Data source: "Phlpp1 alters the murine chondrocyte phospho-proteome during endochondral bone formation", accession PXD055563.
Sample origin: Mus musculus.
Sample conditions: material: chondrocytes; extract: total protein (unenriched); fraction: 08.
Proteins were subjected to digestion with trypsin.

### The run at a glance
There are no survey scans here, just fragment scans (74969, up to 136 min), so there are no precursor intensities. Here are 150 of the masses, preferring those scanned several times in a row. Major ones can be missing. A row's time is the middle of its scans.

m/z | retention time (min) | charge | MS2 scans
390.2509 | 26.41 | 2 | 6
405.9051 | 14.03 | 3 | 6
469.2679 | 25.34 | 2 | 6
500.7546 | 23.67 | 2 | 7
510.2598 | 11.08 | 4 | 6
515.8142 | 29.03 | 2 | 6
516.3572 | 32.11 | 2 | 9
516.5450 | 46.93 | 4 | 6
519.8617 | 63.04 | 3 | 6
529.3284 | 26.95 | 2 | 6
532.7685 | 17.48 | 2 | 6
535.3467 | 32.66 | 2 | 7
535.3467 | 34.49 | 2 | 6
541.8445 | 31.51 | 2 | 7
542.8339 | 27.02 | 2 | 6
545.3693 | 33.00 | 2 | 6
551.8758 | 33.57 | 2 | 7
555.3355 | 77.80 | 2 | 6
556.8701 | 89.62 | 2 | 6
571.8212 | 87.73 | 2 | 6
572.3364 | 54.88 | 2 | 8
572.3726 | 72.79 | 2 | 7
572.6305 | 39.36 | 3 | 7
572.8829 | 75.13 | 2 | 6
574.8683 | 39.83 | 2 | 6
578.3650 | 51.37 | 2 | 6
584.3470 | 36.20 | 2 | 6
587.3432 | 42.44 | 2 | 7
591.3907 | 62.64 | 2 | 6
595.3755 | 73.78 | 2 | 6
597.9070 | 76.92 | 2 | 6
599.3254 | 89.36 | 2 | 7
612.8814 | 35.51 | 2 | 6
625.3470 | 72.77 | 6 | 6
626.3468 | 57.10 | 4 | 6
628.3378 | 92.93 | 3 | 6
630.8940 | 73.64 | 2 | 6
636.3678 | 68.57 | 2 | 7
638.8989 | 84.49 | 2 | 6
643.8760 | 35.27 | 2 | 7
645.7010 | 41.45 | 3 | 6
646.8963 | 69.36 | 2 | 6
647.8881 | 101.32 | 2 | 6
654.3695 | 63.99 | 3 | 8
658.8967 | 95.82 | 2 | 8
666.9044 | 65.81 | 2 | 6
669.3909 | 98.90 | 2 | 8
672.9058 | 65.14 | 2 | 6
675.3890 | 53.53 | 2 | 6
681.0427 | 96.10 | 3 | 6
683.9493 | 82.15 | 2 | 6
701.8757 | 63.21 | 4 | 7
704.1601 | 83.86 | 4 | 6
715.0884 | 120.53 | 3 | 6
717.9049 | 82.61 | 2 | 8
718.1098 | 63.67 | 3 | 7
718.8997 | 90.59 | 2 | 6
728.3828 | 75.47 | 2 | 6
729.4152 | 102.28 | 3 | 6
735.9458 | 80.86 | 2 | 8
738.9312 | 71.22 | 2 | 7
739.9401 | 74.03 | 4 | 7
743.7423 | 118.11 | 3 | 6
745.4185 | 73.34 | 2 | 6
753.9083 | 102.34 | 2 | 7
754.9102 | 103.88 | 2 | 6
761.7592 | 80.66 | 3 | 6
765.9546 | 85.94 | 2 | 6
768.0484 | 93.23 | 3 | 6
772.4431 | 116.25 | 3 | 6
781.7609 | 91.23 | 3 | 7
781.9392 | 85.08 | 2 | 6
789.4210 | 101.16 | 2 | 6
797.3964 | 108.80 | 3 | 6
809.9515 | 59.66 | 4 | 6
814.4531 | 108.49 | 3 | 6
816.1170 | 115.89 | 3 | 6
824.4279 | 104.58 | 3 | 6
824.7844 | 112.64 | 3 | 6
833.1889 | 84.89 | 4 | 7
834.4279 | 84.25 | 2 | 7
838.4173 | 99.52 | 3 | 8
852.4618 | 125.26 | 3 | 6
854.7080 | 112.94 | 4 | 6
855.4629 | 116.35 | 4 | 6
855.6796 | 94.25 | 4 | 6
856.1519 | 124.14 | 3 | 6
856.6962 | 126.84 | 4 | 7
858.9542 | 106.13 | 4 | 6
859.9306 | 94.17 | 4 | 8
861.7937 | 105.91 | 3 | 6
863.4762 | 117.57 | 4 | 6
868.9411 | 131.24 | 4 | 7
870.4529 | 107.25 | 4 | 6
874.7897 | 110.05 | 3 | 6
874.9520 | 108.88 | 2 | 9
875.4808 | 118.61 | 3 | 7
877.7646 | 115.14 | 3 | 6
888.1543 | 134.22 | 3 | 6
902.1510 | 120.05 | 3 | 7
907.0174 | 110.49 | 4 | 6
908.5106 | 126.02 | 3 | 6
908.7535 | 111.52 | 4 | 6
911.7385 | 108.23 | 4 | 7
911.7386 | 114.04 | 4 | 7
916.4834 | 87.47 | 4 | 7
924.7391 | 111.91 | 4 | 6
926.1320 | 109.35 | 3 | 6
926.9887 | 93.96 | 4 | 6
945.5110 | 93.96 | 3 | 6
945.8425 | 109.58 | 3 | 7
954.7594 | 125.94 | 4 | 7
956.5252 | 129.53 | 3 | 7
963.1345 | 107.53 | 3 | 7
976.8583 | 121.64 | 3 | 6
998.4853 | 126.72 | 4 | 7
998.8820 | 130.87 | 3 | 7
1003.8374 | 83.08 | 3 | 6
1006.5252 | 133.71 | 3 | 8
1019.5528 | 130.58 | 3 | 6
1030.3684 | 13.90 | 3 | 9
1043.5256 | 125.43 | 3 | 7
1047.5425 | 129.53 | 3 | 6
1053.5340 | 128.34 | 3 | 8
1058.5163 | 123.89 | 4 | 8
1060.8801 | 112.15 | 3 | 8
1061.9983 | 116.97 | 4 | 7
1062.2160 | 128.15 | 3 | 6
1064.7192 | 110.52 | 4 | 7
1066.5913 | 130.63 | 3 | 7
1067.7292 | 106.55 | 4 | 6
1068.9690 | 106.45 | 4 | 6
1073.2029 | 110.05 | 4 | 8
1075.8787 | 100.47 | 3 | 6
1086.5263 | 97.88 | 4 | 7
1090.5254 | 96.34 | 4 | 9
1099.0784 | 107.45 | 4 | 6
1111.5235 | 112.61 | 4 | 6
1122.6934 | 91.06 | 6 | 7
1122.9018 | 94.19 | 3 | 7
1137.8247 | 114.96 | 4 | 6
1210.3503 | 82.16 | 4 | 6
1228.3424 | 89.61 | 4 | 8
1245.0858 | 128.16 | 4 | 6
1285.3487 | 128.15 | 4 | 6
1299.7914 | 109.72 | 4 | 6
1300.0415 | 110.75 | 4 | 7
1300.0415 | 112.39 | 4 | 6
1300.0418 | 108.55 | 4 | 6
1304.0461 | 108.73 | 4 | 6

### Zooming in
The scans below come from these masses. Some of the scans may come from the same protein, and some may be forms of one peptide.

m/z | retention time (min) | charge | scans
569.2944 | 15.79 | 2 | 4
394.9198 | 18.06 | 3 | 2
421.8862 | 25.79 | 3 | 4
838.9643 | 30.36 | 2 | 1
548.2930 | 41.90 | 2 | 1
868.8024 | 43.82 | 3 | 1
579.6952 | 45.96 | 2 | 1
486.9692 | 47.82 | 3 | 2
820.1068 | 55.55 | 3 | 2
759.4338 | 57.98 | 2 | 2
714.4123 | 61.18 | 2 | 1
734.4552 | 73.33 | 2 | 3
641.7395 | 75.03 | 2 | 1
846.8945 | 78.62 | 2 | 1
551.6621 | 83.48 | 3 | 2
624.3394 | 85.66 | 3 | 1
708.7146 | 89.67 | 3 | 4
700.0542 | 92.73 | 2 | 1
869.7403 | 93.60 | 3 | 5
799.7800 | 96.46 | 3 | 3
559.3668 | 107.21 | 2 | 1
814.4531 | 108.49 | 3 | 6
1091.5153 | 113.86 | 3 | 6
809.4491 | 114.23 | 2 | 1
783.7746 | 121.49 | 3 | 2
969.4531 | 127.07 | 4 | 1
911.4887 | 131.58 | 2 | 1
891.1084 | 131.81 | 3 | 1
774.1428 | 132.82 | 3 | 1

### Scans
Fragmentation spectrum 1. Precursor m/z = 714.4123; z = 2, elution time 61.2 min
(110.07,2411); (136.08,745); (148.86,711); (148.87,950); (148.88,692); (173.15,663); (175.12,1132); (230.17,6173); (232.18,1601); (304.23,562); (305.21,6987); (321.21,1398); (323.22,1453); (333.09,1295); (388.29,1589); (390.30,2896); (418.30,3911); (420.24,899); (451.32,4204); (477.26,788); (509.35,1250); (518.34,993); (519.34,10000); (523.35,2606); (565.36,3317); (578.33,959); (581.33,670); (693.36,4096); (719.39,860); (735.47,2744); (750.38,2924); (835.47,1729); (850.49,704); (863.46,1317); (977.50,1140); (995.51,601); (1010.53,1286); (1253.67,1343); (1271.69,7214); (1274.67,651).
Labelled peaks: y1 = 451.32, y2 = 565.36, y4 = 735.47, y5 = 850.49, y6 = 1010.53, b1 = 418.30, b2 = 578.33, b3 = 693.36, b4 = 750.38, b5 = 863.46, b6 = 977.50, a1 = 390.30, a5 = 835.47, internal C(+57.02)DG = 333.09, intact tag = 305.21
Possible peptides: {"(+304.21)-LC(+57.02)DGINK(+304.21)": 0.85, "(+304.21)-IC(+57.02)DGLNK(+304.21)": 0.10}

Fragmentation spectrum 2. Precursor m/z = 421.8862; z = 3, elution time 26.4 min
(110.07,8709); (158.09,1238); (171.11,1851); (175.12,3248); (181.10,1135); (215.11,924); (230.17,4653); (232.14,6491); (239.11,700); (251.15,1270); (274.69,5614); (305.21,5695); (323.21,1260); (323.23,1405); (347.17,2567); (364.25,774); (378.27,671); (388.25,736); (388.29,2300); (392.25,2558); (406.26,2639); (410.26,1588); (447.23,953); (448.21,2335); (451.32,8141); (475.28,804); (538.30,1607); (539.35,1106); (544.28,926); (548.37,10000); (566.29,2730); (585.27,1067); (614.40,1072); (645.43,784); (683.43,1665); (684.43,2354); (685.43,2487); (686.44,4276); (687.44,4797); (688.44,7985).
Labelled peaks: y1 = 175.12, y2 = 232.14, y3 = 347.17, y4 = 448.21, y5 = 585.27, b1 = 406.26, b2 = 566.29, y1-NH3 = 158.09, y2-NH3 = 215.11, a1 = 378.27, a2 = 538.30, imm. H = 110.07, intact tag = 305.21
Possible peptides: {"(+304.21)-TC(+57.02)IHTN(+0.98)GR": 0.99}

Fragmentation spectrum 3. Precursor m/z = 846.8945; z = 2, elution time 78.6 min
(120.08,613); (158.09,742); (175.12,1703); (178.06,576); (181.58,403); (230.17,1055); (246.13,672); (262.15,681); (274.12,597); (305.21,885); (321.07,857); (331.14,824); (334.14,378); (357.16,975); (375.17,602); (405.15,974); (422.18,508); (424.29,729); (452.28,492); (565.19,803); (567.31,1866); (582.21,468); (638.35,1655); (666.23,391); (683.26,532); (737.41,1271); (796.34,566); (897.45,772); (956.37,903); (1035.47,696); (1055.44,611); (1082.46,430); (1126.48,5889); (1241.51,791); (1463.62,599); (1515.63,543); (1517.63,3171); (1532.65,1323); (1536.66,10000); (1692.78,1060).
Labelled peaks: y1 = 175.12, y2 = 262.15, y3 = 422.18, y4 = 582.21, y5 = 683.26, y6 = 796.34, y7 = 956.37, y8 = 1055.44, y9 = 1126.48, y10 = 1241.51, b1 = 452.28, b2 = 567.31, b3 = 638.35, b4 = 737.41, b5 = 897.45, y1-NH3 = 158.09, y3-NH3 = 405.15, y4-NH3 = 565.19, y5-NH3 = 666.23, a1 = 424.29, p = 1692.78, internal C(+57.02)L-CO = 246.13, internal C(+57.02)L = 274.12, internal C(+57.02)C(+57.02) = 321.07, internal AVC(+57.02) = 331.14, internal C(+57.02)LT-H2O = 357.16, internal C(+57.02)LT = 375.17, imm. F = 120.08, intact tag = 305.21
Possible peptides: {"(+304.21)-FDAVC(+57.02)LTC(+57.02)C(+57.02)SR": 0.99}

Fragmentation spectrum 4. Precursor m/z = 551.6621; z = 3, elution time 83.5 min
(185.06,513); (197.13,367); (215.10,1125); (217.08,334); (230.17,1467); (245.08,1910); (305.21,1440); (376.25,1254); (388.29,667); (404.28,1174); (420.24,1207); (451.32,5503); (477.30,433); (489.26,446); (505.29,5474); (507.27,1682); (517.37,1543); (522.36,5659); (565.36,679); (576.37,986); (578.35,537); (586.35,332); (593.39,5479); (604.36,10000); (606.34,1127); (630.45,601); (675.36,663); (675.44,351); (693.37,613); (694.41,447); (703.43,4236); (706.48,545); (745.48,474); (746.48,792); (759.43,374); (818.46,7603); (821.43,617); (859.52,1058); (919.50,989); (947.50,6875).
Labelled peaks: y1 = 451.32, y2 = 522.36, y3 = 593.39, y4 = 706.48, b1 = 376.25, b2 = 505.29, b3 = 604.36, b4 = 703.43, b5 = 818.46, b6 = 947.50, b3-H2O = 586.35, a2 = 477.30, a3 = 576.37, a4 = 675.44, a6 = 919.50, internal VD = 215.10, internal DE-CO = 217.08, internal DE = 245.08, intact tag = 305.21
Possible peptides: {"(+304.21)-AEVVDEIAAK(+304.21)": 0.99}

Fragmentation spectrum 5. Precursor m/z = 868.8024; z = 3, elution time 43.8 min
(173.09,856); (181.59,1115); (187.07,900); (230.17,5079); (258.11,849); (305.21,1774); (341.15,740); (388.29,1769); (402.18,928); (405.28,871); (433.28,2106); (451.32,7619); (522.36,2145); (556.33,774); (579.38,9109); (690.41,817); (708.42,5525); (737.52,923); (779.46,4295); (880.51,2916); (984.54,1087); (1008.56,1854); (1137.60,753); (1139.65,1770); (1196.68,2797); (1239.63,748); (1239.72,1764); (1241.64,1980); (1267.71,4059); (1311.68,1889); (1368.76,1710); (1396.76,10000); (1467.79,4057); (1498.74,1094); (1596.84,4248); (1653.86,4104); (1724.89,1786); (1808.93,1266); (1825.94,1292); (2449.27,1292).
Labelled peaks: y1 = 451.32, y2 = 522.36, y3 = 579.38, y4 = 708.42, y5 = 779.46, y6 = 880.51, y8 = 1008.56, y9 = 1137.60, b1 = 737.52, b5 = 1139.65, b6 = 1196.68, b7 = 1267.71, b8 = 1396.76, b9 = 1467.79, b10 = 1596.84, b11 = 1653.86, b12 = 1724.89, b13 = 1825.94, y4-H2O = 690.41, a7 = 1239.72, a8 = 1368.76, internal AT = 173.09, internal GE = 187.07, internal EGA = 258.11, intact tag = 305.21
Possible peptides: {"(+304.21)-K(+304.21)ESGEGAEAEGATAEGAK(+304.21)": 0.99}

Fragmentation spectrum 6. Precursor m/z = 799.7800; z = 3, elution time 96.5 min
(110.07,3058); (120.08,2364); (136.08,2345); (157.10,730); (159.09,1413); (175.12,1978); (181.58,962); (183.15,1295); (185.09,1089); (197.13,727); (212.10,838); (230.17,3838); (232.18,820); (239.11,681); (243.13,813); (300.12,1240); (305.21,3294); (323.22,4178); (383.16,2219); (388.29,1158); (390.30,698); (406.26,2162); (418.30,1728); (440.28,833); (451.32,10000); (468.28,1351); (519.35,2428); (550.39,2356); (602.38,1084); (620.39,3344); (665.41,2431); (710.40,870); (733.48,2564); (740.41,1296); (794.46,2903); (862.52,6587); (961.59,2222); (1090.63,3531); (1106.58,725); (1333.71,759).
Labelled peaks: y1 = 451.32, y2 = 550.39, y3 = 665.41, y4 = 794.46, b1 = 406.26, b2 = 519.35, b3 = 620.39, b4 = 733.48, b5 = 862.52, b6 = 961.59, b7 = 1090.63, y7-NH3 = 1106.58, b3-H2O = 602.38, internal PS-CO = 157.10, internal PS = 185.09, internal LE = 243.13, internal PSD = 300.12, intact tag = 305.21
Possible peptides: {"(+304.21)-TITLEVEPSDTIEN(+0.98)VK(+304.21)": 0.99}

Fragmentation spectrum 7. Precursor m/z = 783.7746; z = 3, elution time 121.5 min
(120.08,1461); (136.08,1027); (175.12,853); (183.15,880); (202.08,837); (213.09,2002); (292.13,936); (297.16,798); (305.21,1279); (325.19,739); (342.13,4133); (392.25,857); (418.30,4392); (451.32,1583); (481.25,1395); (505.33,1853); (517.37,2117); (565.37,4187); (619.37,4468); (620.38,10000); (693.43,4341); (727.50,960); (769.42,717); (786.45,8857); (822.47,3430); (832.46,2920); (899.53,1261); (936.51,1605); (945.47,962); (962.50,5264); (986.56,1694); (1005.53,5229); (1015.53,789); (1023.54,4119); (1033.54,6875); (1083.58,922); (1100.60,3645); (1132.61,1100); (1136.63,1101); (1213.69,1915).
Labelled peaks: y1 = 175.12, y7 = 786.45, y8 = 899.53, y9 = 986.56, y10 = 1100.60, y11 = 1213.69, b1 = 418.30, b2 = 565.37, b3 = 693.43, b4 = 822.47, b5 = 936.51, b6 = 1023.54, b7 = 1136.63, y7-NH3 = 769.42, y10-NH3 = 1083.58, b6-H2O = 1005.53, internal NS = 202.08, internal PLN = 325.19, imm. F = 120.08, intact tag = 305.21
Possible peptides: {"(+304.21)-LFQENSLLNSLPLNSLSR": 0.99}

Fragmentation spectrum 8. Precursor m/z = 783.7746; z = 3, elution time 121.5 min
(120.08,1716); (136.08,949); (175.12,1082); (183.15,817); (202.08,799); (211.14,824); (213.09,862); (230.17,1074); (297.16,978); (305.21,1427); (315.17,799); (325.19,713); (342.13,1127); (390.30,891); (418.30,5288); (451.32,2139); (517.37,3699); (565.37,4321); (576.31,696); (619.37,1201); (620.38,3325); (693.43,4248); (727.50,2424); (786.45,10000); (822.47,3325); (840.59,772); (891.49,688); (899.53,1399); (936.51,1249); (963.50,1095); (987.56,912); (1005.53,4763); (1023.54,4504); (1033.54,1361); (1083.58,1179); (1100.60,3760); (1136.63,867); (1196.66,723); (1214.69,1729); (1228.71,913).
The same precursor as scan 7 and at about the same time. Shared peaks include that scan's b4, b5, b6, b7, y1, y7, y8 and y10.
Labelled peaks: y1 = 175.12, y5 = 576.31, y7 = 786.45, y8 = 899.53, y10 = 1100.60, b1 = 418.30, b2 = 565.37, b3 = 693.43, b4 = 822.47, b5 = 936.51, b6 = 1023.54, b7 = 1136.63, y10-NH3 = 1083.58, y11-NH3 = 1196.66, b6-H2O = 1005.53, a1 = 390.30, internal LP-CO = 183.15, internal NS = 202.08, internal LP = 211.14, internal NSL-H2O = 297.16, internal NSL = 315.17, internal PLN = 325.19, imm. F = 120.08, intact tag = 305.21
Possible peptides: {"(+304.21)-LFQENSLLNSLPLNSLSR": 0.99}

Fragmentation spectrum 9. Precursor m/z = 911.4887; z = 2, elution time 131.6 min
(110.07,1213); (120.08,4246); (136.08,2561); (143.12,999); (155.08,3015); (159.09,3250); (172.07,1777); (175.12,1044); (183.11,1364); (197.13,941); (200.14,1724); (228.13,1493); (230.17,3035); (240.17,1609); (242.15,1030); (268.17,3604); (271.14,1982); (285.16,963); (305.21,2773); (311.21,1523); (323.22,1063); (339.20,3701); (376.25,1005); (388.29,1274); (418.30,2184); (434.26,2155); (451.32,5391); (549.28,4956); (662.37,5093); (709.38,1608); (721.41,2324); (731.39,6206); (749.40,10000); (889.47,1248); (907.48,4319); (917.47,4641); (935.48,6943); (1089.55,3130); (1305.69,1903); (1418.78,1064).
Labelled peaks: b1 = 434.26, b2 = 549.28, b3 = 662.37, b4 = 749.40, b5 = 935.48, b7 = 1089.55, b4-H2O = 731.39, b5-H2O = 917.47, a4 = 721.41, a5 = 907.48, internal PG = 155.08, internal GN = 172.07, internal NL-CO = 200.14, internal NL = 228.13, internal GLA = 242.15, internal PGL = 268.17, internal VGN = 271.14, internal GNL = 285.16, internal PGLA = 339.20, imm. F = 120.08, imm. W = 159.09, intact tag = 305.21
Possible peptides: {"(+304.21)-EDLSWPGLAVGNLF": 0.85}

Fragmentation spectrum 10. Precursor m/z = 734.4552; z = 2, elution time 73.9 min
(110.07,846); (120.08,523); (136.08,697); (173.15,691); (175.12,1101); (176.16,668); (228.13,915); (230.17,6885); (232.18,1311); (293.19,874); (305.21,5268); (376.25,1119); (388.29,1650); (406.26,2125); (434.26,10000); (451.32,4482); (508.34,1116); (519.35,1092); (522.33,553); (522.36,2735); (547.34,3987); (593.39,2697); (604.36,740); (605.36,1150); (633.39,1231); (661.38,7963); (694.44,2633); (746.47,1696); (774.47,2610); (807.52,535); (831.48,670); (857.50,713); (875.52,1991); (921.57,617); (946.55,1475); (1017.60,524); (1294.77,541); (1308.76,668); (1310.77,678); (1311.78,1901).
Labelled peaks: y1 = 451.32, y2 = 522.36, y3 = 593.39, y4 = 694.44, y5 = 807.52, y6 = 921.57, b1 = 434.26, b2 = 547.34, b3 = 661.38, b4 = 774.47, b5 = 875.52, b6 = 946.55, b7 = 1017.60, b5-H2O = 857.50, a1 = 406.26, a2 = 519.35, a3 = 633.39, a4 = 746.47, internal LN = 228.13, intact tag = 305.21
Possible peptides: {"(+304.21)-ELNITAAK(+304.21)": 0.99}

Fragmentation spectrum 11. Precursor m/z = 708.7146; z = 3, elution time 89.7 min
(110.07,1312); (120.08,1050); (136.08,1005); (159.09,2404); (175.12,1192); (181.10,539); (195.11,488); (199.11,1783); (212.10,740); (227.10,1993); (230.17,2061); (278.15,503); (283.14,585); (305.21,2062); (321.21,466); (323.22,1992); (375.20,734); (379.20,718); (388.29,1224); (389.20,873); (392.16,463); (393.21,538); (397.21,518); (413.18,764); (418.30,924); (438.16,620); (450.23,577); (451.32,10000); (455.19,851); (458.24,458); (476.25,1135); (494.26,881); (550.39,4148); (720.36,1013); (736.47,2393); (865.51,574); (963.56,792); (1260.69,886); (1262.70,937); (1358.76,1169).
Labelled peaks: y1 = 451.32, y2 = 550.39, y3 = 736.47, y4 = 865.51, y9 = 1358.76, b5 = 455.19, b5-NH3 = 438.16, internal TP-H2O = 181.10, internal PP = 195.11, internal TP = 199.11, internal PN = 212.10, internal PE = 227.10, internal PNA = 283.14, internal TPPP = 393.21, internal PPTT = 397.21, internal PEW = 413.18, internal PPPTT = 494.26, imm. W = 159.09, intact tag = 305.21
Possible peptides: {"DGPNALTPPPTTPEWVK(+304.21)": 0.90}

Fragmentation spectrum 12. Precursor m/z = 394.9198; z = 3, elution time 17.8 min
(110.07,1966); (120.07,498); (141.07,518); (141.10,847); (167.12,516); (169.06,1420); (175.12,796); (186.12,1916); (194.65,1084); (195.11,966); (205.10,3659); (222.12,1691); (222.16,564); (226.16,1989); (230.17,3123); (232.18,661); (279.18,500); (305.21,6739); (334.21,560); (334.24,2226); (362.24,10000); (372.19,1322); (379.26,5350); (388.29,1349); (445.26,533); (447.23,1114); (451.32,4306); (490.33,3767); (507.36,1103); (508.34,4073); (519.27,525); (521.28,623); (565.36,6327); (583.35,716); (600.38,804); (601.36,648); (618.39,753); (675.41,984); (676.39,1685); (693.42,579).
Labelled peaks: y1 = 451.32, y1++ = 226.16, y2 = 508.34, y3 = 565.36, y5 = 693.42, b2 = 490.33, b4 = 618.39, b5 = 675.41, y5-NH3 = 676.39, b4-H2O = 600.38, b4-NH3 = 601.36, intact tag = 305.21
Possible peptides: {"K(+304.21)GGAGGK(+304.21)": 0.50}

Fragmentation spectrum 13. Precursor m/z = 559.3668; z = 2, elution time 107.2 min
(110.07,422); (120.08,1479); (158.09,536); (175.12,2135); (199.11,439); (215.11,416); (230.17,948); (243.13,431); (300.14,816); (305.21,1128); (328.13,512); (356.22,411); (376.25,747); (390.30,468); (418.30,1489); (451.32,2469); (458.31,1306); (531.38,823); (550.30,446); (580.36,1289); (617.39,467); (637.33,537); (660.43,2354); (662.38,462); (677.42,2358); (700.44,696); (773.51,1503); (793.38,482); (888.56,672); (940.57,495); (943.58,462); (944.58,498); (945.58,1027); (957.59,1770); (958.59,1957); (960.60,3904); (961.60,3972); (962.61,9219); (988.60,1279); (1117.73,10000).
Labelled peaks: y1 = 175.12, y4 = 458.31, y6 = 700.44, b1 = 418.30, b2 = 531.38, b3 = 660.43, b4 = 773.51, y1-NH3 = 158.09, y2-NH3 = 215.11, a1 = 390.30, p = 1117.73, intact tag = 305.21
Possible peptides: {"(+304.21)-LLELIGR": 0.99}

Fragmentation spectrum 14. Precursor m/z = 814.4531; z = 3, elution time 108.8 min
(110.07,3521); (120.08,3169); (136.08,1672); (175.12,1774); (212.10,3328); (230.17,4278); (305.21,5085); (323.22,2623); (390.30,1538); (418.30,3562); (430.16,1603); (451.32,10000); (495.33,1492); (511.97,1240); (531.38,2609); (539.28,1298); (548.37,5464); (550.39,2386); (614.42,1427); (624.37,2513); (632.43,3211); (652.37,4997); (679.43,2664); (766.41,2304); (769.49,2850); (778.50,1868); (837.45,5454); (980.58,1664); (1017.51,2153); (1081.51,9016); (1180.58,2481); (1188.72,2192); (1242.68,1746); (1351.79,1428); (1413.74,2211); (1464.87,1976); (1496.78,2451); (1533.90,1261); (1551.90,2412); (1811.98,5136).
Labelled peaks: y1 = 451.32, y2 = 550.39, y3 = 679.43, y4 = 778.50, b2 = 539.28, b3 = 652.37, b4 = 766.41, b5 = 837.45, b7 = 1081.51, b8 = 1180.58, b7-CH4SO = 1017.51, a3 = 624.37, internal NAED = 430.16, intact tag = 305.21
Possible peptides: {"(+304.21)-M(+15.99)SINAEDVVVGDLVEVK(+304.21)": 0.99}

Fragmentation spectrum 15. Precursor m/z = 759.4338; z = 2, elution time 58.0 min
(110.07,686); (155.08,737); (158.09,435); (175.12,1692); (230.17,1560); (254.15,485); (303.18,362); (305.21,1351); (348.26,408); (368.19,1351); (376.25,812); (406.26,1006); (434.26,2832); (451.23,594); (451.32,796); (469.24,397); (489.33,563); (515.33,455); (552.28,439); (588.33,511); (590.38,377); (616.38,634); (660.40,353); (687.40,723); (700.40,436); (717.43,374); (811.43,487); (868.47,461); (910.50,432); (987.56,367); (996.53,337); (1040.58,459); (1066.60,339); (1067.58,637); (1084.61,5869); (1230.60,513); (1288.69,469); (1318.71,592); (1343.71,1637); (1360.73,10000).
Labelled peaks: y1 = 175.12, y4 = 515.33, y5 = 616.38, y6 = 717.43, y9 = 987.56, y10 = 1084.61, b1 = 434.26, b3 = 588.33, b4 = 687.40, y1-NH3 = 158.09, y6-NH3 = 700.40, y10-H2O = 1066.60, y10-NH3 = 1067.58, a1 = 406.26, internal PGV = 254.15, internal PGVN = 368.19, internal PGVNT = 469.24, intact tag = 305.21
Possible peptides: {"(+304.21)-EPGVNTTLQVR": 0.99}

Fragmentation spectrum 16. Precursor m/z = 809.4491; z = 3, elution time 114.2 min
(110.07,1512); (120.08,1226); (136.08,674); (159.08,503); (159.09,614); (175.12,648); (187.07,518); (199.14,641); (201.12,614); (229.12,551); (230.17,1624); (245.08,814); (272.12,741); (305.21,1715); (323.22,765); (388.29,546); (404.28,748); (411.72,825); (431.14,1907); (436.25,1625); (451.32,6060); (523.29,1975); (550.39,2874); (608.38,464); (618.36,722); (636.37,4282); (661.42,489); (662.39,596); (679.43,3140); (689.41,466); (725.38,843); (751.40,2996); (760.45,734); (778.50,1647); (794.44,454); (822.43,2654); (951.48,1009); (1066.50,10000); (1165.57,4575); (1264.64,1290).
Against scan 14, the neutral mass is about 15.01 Da lighter. Recurring here: scan 14's y1, y2, y3 and y4. Moved by the same mass: scan 14's b4 to 751.40, b5 to 822.43, b7 to 1066.50, b8 to 1165.57.
Labelled peaks: y1 = 451.32, y2 = 550.39, y3 = 679.43, y4 = 778.50, b1 = 436.25, b2 = 523.29, b3 = 636.37, b4 = 751.40, b5 = 822.43, b6 = 951.48, b7 = 1066.50, b8 = 1165.57, b9 = 1264.64, y3-H2O = 661.42, y12-NH3++ = 794.44, b3-H2O = 618.36, a3 = 608.38, internal N(+0.98)A-CO = 159.08, internal N(+0.98)A = 187.07, internal VV = 199.14, internal SI = 201.12, internal IN(+0.98) = 229.12, internal ED = 245.08, internal VGD = 272.12, internal N(+0.98)AED = 431.14, intact tag = 305.21
Possible peptides: {"(+304.21)-MSIN(+0.98)AEDVVVGDLVEVK(+304.21)": 0.99}

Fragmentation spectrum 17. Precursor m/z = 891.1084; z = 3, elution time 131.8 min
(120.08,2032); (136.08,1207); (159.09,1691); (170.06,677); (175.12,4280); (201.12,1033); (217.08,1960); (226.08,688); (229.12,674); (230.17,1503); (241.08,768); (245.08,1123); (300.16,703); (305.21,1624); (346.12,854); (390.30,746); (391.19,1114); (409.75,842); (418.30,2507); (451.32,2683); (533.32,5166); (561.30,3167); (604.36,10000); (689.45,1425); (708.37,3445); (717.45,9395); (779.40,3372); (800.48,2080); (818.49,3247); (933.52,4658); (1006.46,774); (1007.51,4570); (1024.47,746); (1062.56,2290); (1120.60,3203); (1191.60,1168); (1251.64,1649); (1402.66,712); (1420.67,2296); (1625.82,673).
Labelled peaks: y1 = 175.12, y3 = 391.19, y5 = 561.30, y6 = 708.37, y7 = 779.40, y9 = 1007.51, y10 = 1120.60, y11 = 1251.64, b1 = 418.30, b2 = 533.32, b3 = 604.36, b4 = 717.45, b5 = 818.49, b6 = 933.52, b7 = 1062.56, b8 = 1191.60, b10 = 1420.67, b5-H2O = 800.48, b10-H2O = 1402.66, a1 = 390.30, a4 = 689.45, internal LD-CO = 201.12, internal TD = 217.08, internal LD = 229.12, internal DE = 245.08, internal DAI = 300.16, internal TDE = 346.12, imm. F = 120.08, intact tag = 305.21
Possible peptides: {"(+304.21)-LDAITDEENDMLDLAFGLTDR": 0.99}

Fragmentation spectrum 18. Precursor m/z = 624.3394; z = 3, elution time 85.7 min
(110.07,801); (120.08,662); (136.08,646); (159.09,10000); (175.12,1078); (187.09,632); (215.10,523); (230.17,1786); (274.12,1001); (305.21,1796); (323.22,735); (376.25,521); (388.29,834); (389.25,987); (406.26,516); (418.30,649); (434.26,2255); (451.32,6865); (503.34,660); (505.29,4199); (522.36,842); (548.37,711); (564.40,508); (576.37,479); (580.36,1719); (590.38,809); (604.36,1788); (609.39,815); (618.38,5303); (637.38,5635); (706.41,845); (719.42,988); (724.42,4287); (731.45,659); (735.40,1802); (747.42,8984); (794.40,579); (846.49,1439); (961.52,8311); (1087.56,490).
Labelled peaks: y1 = 451.32, y2 = 580.36, y3 = 637.38, y4 = 724.42, b1 = 434.26, b2 = 505.29, b3 = 618.38, b4 = 747.42, b5 = 846.49, b6 = 961.52, y4-H2O = 706.41, a1 = 406.26, a3 = 590.38, a4 = 719.42, internal VD = 215.10, internal WS = 274.12, imm. W = 159.09, intact tag = 305.21
Possible peptides: {"(+304.21)-EALEVDWSGEK(+304.21)": 0.99}

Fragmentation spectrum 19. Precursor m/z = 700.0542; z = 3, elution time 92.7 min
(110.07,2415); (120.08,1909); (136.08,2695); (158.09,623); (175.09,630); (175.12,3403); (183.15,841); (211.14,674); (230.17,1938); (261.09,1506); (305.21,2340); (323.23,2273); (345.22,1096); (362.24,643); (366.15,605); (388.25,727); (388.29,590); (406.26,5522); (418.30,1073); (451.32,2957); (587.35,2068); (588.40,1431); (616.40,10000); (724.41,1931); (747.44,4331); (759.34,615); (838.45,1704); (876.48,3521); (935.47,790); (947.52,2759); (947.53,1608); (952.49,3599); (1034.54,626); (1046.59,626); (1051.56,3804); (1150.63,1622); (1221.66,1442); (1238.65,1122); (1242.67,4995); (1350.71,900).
Labelled peaks: y1 = 175.12, y3 = 345.22, y5 = 587.35, y6 = 724.41, y7 = 838.45, y8 = 952.49, y9 = 1051.56, y10 = 1150.63, y11 = 1221.66, y12 = 1350.71, b1 = 406.26, b3 = 616.40, b4 = 747.44, b5 = 876.48, b6 = 947.52, b7 = 1046.59, y1-NH3 = 158.09, y8-NH3 = 935.47, y9-NH3 = 1034.54, b9-NH3 = 1242.67, a3 = 588.40, internal PL-CO = 183.15, internal PL = 211.14, internal ME = 261.09, internal NNH = 366.15, imm. H = 110.07, intact tag = 305.21
Possible peptides: {"(+304.21)-TPLMEAVVNNHLEVAR via the M+1 peak": 0.99}

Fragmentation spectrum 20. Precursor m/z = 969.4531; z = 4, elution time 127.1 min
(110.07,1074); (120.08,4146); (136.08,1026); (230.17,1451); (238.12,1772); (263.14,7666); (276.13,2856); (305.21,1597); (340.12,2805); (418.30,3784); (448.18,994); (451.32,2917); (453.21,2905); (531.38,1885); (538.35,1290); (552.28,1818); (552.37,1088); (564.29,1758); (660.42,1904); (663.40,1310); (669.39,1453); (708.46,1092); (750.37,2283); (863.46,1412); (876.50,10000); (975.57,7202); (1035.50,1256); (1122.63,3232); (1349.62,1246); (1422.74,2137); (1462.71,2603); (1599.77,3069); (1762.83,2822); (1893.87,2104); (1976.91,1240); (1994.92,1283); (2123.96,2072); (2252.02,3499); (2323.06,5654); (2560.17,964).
Labelled peaks: y2 = 263.14, b3 = 564.29, b4 = 750.37, b5 = 863.46, b7 = 1035.50, b10 = 1349.62, b11 = 1462.71, b12 = 1599.77, b13 = 1762.83, b14 = 1893.87, b15 = 1994.92, b16 = 2123.96, b17 = 2252.02, b18 = 2323.06, b15-H2O = 1976.91, b21-H2O = 2560.17, imm. H = 110.07, imm. F = 120.08, imm. Y = 136.08, intact tag = 305.21
Possible peptides: {"(+304.21)-GSDWLGDQDAIHYMTEQAPASVVELENYGMPF": 0.90}

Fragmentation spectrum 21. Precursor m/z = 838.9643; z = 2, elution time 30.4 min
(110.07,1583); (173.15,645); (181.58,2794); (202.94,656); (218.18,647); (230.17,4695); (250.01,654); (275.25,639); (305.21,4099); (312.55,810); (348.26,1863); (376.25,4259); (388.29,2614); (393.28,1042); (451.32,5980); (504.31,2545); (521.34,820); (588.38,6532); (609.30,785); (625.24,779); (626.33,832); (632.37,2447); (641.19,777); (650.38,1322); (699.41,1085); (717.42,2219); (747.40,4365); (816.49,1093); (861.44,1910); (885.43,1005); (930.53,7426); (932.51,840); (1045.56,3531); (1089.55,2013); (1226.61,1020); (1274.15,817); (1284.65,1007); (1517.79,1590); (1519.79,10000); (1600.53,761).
Labelled peaks: y1 = 451.32, y2 = 588.38, y3 = 717.42, y4 = 816.49, y5 = 930.53, y6 = 1045.56, b1 = 376.25, b2 = 504.31, b3 = 632.37, b4 = 747.40, b5 = 861.44, b7 = 1089.55, b8 = 1226.61, y3-H2O = 699.41, y8-NH3 = 1284.65, a1 = 348.26, imm. H = 110.07, intact tag = 305.21
Possible peptides: {"(+304.21)-AQQN(+0.98)NVEHK(+304.21)": 0.99}

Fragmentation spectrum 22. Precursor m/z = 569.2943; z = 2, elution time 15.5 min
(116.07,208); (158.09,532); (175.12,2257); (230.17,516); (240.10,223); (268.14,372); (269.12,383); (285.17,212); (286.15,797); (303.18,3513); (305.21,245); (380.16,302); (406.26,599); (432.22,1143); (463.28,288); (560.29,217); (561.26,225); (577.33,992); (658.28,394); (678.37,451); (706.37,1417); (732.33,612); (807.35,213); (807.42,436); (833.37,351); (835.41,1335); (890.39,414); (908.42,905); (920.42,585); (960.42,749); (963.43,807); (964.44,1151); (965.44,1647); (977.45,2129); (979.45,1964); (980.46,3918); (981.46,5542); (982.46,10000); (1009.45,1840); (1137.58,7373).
Labelled peaks: y1 = 175.12, y2 = 303.18, y3 = 432.22, y4 = 561.26, y6 = 732.33, b1 = 406.26, b2 = 463.28, b3 = 577.33, b4 = 706.37, b5 = 835.41, y1-NH3 = 158.09, y2-H2O = 285.17, y2-NH3 = 286.15, y5-NH3 = 658.28, a4 = 678.37, a5 = 807.42, p-H2O++ = 560.29, p = 1137.58, intact tag = 305.21
Possible peptides: {"(+304.21)-TGNEEQR": 0.99}

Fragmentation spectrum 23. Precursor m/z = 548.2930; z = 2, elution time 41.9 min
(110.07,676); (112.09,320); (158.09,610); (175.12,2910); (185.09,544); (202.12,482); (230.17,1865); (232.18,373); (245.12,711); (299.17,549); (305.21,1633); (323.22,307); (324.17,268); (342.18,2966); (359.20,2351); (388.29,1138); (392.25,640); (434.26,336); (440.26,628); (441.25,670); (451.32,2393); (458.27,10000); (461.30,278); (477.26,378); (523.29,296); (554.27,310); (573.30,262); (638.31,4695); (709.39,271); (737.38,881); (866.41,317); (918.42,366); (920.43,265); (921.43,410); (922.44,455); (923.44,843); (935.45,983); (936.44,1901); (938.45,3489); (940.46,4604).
Labelled peaks: y1 = 175.12, y3 = 359.20, y4 = 458.27, y5 = 573.30, b1 = 392.25, b2 = 523.29, b3 = 638.31, b4 = 737.38, y1-NH3 = 158.09, y2-NH3 = 245.12, y3-NH3 = 342.18, y4-H2O = 440.26, y4-NH3 = 441.25, a4 = 709.39, internal PS = 185.09, imm. R-NH3 = 112.09, intact tag = 305.21
Possible peptides: {"(+304.21)-SMDVPSR": 0.99}

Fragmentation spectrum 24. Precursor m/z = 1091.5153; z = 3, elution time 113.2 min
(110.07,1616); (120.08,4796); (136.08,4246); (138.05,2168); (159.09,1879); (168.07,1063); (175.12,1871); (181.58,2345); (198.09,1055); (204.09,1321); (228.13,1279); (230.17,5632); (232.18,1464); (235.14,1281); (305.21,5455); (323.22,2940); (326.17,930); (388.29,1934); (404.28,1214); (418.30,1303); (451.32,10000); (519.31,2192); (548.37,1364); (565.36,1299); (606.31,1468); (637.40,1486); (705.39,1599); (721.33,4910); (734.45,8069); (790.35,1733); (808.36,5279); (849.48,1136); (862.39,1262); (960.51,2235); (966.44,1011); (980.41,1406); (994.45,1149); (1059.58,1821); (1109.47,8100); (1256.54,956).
Labelled peaks: y1 = 451.32, y2 = 637.40, y3 = 734.45, y4 = 849.48, b3 = 606.31, b4 = 721.33, b5 = 808.36, b6 = 994.45, b7 = 1109.47, b8 = 1256.54, y5-H2O = 960.51, b5-H2O = 790.35, a6 = 966.44, imm. F = 120.08, imm. Y = 136.08, imm. W = 159.09, intact tag = 305.21
Possible peptides: {"(+304.21)-GEDDSWDFGTGAGFYVNATEDPWK(+304.21)": 0.90}

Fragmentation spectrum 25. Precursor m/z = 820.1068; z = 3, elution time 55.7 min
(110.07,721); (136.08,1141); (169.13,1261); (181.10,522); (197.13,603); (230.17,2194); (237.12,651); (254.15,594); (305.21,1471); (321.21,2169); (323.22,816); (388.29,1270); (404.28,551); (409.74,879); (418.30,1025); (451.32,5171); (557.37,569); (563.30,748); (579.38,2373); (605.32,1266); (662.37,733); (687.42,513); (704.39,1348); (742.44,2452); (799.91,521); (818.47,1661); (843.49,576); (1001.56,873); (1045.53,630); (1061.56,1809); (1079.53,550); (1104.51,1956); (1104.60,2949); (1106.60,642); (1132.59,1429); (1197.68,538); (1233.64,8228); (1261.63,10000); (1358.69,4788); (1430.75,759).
Labelled peaks: y1 = 451.32, y2 = 579.38, y3 = 742.44, y4 = 843.49, y6 = 1001.56, y8 = 1197.68, b1 = 418.30, b4 = 818.47, b4++ = 409.74, b6 = 1061.56, b7 = 1132.59, b8 = 1261.63, b9 = 1358.69, b2-NH3 = 557.37, b12-NH3++ = 799.91, a7 = 1104.60, a8 = 1233.64, internal PV-CO = 169.13, internal PV = 197.13, internal PVG = 254.15, imm. Y = 136.08, intact tag = 305.21
Possible peptides: {"(+304.21)-LREDENAEPVGTTYQK(+304.21)": 0.99}

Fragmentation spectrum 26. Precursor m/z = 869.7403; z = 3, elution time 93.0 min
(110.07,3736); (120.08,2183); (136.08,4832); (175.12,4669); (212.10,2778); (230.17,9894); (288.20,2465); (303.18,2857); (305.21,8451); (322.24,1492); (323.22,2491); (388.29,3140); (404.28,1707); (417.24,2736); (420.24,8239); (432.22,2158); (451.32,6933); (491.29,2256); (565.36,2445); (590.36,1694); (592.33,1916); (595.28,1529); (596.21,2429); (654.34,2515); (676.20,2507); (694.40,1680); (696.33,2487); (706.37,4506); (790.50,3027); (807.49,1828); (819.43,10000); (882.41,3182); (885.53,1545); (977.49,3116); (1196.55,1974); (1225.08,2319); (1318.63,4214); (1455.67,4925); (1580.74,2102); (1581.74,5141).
Labelled peaks: y1 = 175.12, y2 = 303.18, y3 = 432.22, y4 = 595.28, y5 = 696.33, y6 = 882.41, b1 = 491.29, b2 = 590.36, b4 = 819.43, imm. Y = 136.08, intact tag = 305.21
Possible peptides: {"(+304.21)-WVNDVEDSYGQQWTYEQR": 0.99}

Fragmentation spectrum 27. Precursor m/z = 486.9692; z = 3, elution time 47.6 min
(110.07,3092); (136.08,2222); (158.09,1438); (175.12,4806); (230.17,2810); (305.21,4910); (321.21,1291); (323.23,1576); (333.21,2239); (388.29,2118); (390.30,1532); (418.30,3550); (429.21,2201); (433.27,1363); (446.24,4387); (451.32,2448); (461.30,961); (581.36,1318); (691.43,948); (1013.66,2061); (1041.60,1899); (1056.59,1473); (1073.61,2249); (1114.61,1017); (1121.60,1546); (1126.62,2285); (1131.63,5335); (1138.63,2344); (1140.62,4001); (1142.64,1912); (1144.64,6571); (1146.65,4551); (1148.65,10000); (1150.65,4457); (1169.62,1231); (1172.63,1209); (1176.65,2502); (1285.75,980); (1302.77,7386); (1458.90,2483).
Labelled peaks: y1 = 175.12, y4 = 446.24, y6 = 1041.60, b1 = 418.30, b2 = 581.36, b3 = 1013.66, y1-NH3 = 158.09, y4-NH3 = 429.21, a1 = 390.30, p = 1458.90, imm. Y = 136.08, intact tag = 305.21
Possible peptides: {"(+304.21)-IYK(+304.21)PSSR": 0.95}

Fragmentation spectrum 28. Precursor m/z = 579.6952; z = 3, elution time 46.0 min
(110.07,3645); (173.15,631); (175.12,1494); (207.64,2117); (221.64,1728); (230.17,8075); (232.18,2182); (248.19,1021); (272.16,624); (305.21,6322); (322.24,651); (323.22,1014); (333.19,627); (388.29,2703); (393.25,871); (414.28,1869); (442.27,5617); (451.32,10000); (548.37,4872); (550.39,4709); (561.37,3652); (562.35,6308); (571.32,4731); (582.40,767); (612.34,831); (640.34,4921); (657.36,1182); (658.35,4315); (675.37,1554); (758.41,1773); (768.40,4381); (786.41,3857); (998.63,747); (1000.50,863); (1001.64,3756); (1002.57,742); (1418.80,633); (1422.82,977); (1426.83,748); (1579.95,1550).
Labelled peaks: y1 = 451.32, y2 = 548.37, intact tag = 305.21
Possible peptides: {"(+304.21)-K(+304.21)SYTTPK(+304.21)": 0.90}

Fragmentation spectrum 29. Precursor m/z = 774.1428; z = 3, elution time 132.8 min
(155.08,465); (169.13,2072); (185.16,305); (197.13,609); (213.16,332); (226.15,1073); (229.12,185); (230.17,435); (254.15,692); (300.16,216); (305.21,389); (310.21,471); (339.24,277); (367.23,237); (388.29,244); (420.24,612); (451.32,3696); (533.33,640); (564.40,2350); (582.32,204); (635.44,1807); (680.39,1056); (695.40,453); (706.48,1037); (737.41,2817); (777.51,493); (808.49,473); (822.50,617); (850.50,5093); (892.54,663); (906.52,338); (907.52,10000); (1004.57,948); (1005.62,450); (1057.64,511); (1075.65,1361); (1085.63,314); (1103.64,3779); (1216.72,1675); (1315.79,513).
Labelled peaks: y1 = 451.32, y2 = 564.40, y3 = 635.44, y4 = 706.48, y5 = 777.51, y6 = 892.54, y7 = 1005.62, b1 = 420.24, b2 = 533.33, b3 = 680.39, b4 = 737.41, b5 = 850.50, b6 = 907.52, b7 = 1004.57, b8 = 1103.64, b9 = 1216.72, b10 = 1315.79, b8-H2O = 1085.63, a5 = 822.50, a8 = 1075.65, internal GP = 155.08, internal PV-CO = 169.13, internal VL-CO = 185.16, internal PV = 197.13, internal VL = 213.16, internal LD = 229.12, internal GPV = 254.15, internal LDA = 300.16, internal PVL = 310.21, internal LGPV = 367.23, intact tag = 305.21
Possible peptides: {"(+304.21)-DIFGLGPVLVLDAAALK(+304.21)": 0.99}

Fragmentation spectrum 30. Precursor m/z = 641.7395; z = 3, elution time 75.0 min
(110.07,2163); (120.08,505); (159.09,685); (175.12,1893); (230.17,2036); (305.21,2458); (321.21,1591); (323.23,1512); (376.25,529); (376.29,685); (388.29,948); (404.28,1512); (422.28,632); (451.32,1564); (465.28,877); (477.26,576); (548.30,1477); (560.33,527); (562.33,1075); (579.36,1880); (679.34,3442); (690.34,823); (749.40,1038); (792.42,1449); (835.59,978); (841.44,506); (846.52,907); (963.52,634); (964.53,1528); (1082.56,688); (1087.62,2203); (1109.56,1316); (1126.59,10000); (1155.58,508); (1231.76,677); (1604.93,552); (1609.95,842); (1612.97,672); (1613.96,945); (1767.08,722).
Labelled peaks: y1 = 175.12, y5 = 579.36, y8 = 846.52, y11 = 1087.62, b1 = 404.28, b7 = 1231.76, y4-NH3 = 465.28, y5-NH3 = 562.33, a1 = 376.29, intact tag = 305.21
Possible peptides: {"(+304.21)-VK(+304.21)PGSPGLPPPLR": 0.99}

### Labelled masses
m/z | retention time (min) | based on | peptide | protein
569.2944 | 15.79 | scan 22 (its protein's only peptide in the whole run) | (+304.21)-TGNEEQR | Plscr1 (rests on one peptide)
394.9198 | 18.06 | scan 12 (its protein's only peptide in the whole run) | K(+304.21)GGAGGK(+304.21) (uncertain) | Pdcd4, if the peptide is right (rests on one peptide)
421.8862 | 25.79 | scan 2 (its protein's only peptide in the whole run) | (+304.21)-TC(+57.02)IHTN(+0.98)GR | Ctsb (rests on one peptide)
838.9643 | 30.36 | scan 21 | (+304.21)-AQQN(+0.98)NVEHK(+304.21) | Rps7
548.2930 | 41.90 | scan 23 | (+304.21)-SMDVPSR | U2surp
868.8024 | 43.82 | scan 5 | (+304.21)-K(+304.21)ESGEGAEAEGATAEGAK(+304.21) | Marcks
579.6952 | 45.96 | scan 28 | (+304.21)-K(+304.21)SYTTPK(+304.21) | Rps27a
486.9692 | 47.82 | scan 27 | (+304.21)-IYK(+304.21)PSSR | U2surp
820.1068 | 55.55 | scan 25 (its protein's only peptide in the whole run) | (+304.21)-LREDENAEPVGTTYQK(+304.21) | Dbn1 (rests on one peptide)
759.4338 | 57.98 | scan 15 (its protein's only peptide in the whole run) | (+304.21)-EPGVNTTLQVR | Micu2 (rests on one peptide)
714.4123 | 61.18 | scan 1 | (+304.21)-LC(+57.02)DGINK(+304.21) | Tnfaip8 (or a close relative)
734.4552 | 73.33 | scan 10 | (+304.21)-ELNITAAK(+304.21) | Rps7
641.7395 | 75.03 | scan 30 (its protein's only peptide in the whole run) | (+304.21)-VK(+304.21)PGSPGLPPPLR | Ciz1 (rests on one peptide)
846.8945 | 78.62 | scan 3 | (+304.21)-FDAVC(+57.02)LTC(+57.02)C(+57.02)SR | Sae1
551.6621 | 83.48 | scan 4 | (+304.21)-AEVVDEIAAK(+304.21) | Nploc4
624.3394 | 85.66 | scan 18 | (+304.21)-EALEVDWSGEK(+304.21) | Sae1
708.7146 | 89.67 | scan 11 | DGPNALTPPPTTPEWVK(+304.21) | Atp1a1 (or a close relative)
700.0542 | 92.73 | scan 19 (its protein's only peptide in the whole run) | (+304.21)-TPLMEAVVNNHLEVAR via the M+1 peak | Ehmt2 (rests on one peptide)
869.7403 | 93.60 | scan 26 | (+304.21)-WVNDVEDSYGQQWTYEQR | Atp1a1
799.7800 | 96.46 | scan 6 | (+304.21)-TITLEVEPSDTIEN(+0.98)VK(+304.21) | Rps27a (or a close relative)
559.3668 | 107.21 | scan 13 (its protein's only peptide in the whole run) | (+304.21)-LLELIGR | Bmpr2 (rests on one peptide)
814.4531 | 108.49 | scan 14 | (+304.21)-M(+15.99)SINAEDVVVGDLVEVK(+304.21) | Atp1a1
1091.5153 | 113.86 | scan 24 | (+304.21)-GEDDSWDFGTGAGFYVNATEDPWK(+304.21) | Esd
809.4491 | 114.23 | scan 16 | (+304.21)-MSIN(+0.98)AEDVVVGDLVEVK(+304.21) | Atp1a1
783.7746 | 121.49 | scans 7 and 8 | (+304.21)-LFQENSLLNSLPLNSLSR | Atp6ap2
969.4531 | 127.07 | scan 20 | (+304.21)-GSDWLGDQDAIHYMTEQAPASVVELENYGMPF | Sdha
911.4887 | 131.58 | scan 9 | (+304.21)-EDLSWPGLAVGNLF | Atp6ap2
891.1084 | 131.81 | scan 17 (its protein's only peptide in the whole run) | (+304.21)-LDAITDEENDMLDLAFGLTDR | Fdx1 (rests on one peptide)
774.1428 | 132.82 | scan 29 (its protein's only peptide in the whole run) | (+304.21)-DIFGLGPVLVLDAAALK(+304.21) | Ifrd2 (rests on one peptide)

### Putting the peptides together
- Scans 3 and 18: 2 peptides of SUMO-activating enzyme subunit 1 (Sae1, Q9R1T2). These scans cover residues 130-140 and 222-232 of its 350 residues.
- Scans 6 and 28: 2 peptides of Ubiquitin-ribosomal protein eS31 fusion protein (Rps27a, P62983). These scans cover residues 12-27 and 83-89 of its 156 residues. 1 of the peptides could also come from a close relative.
- Scans 7, 8 and 9: 2 peptides of Renin receptor (Atp6ap2, Q9CYN9). These scans cover residues 57-70 and 159-176 of its 350 residues.
- Scans 10 and 21: 2 peptides of Small ribosomal subunit protein eS7 (Rps7, P62082). These scans cover residues 42-49 and 161-169 of its 194 residues.
- Scans 11, 14, 16 and 26: 3 peptides of Sodium/potassium-transporting ATPase subunit alpha-1 (Atp1a1, Q8VDN2). These scans cover residues 75-91, 178-194 and 894-911 of its 1023 residues. 1 of the peptides could also come from a close relative.
- Scans 23 and 27: 2 peptides of U2 snRNP-associated SURP motif-containing protein (U2surp, Q6NV83). These scans cover residues 157-163 and 244-250 of its 1029 residues.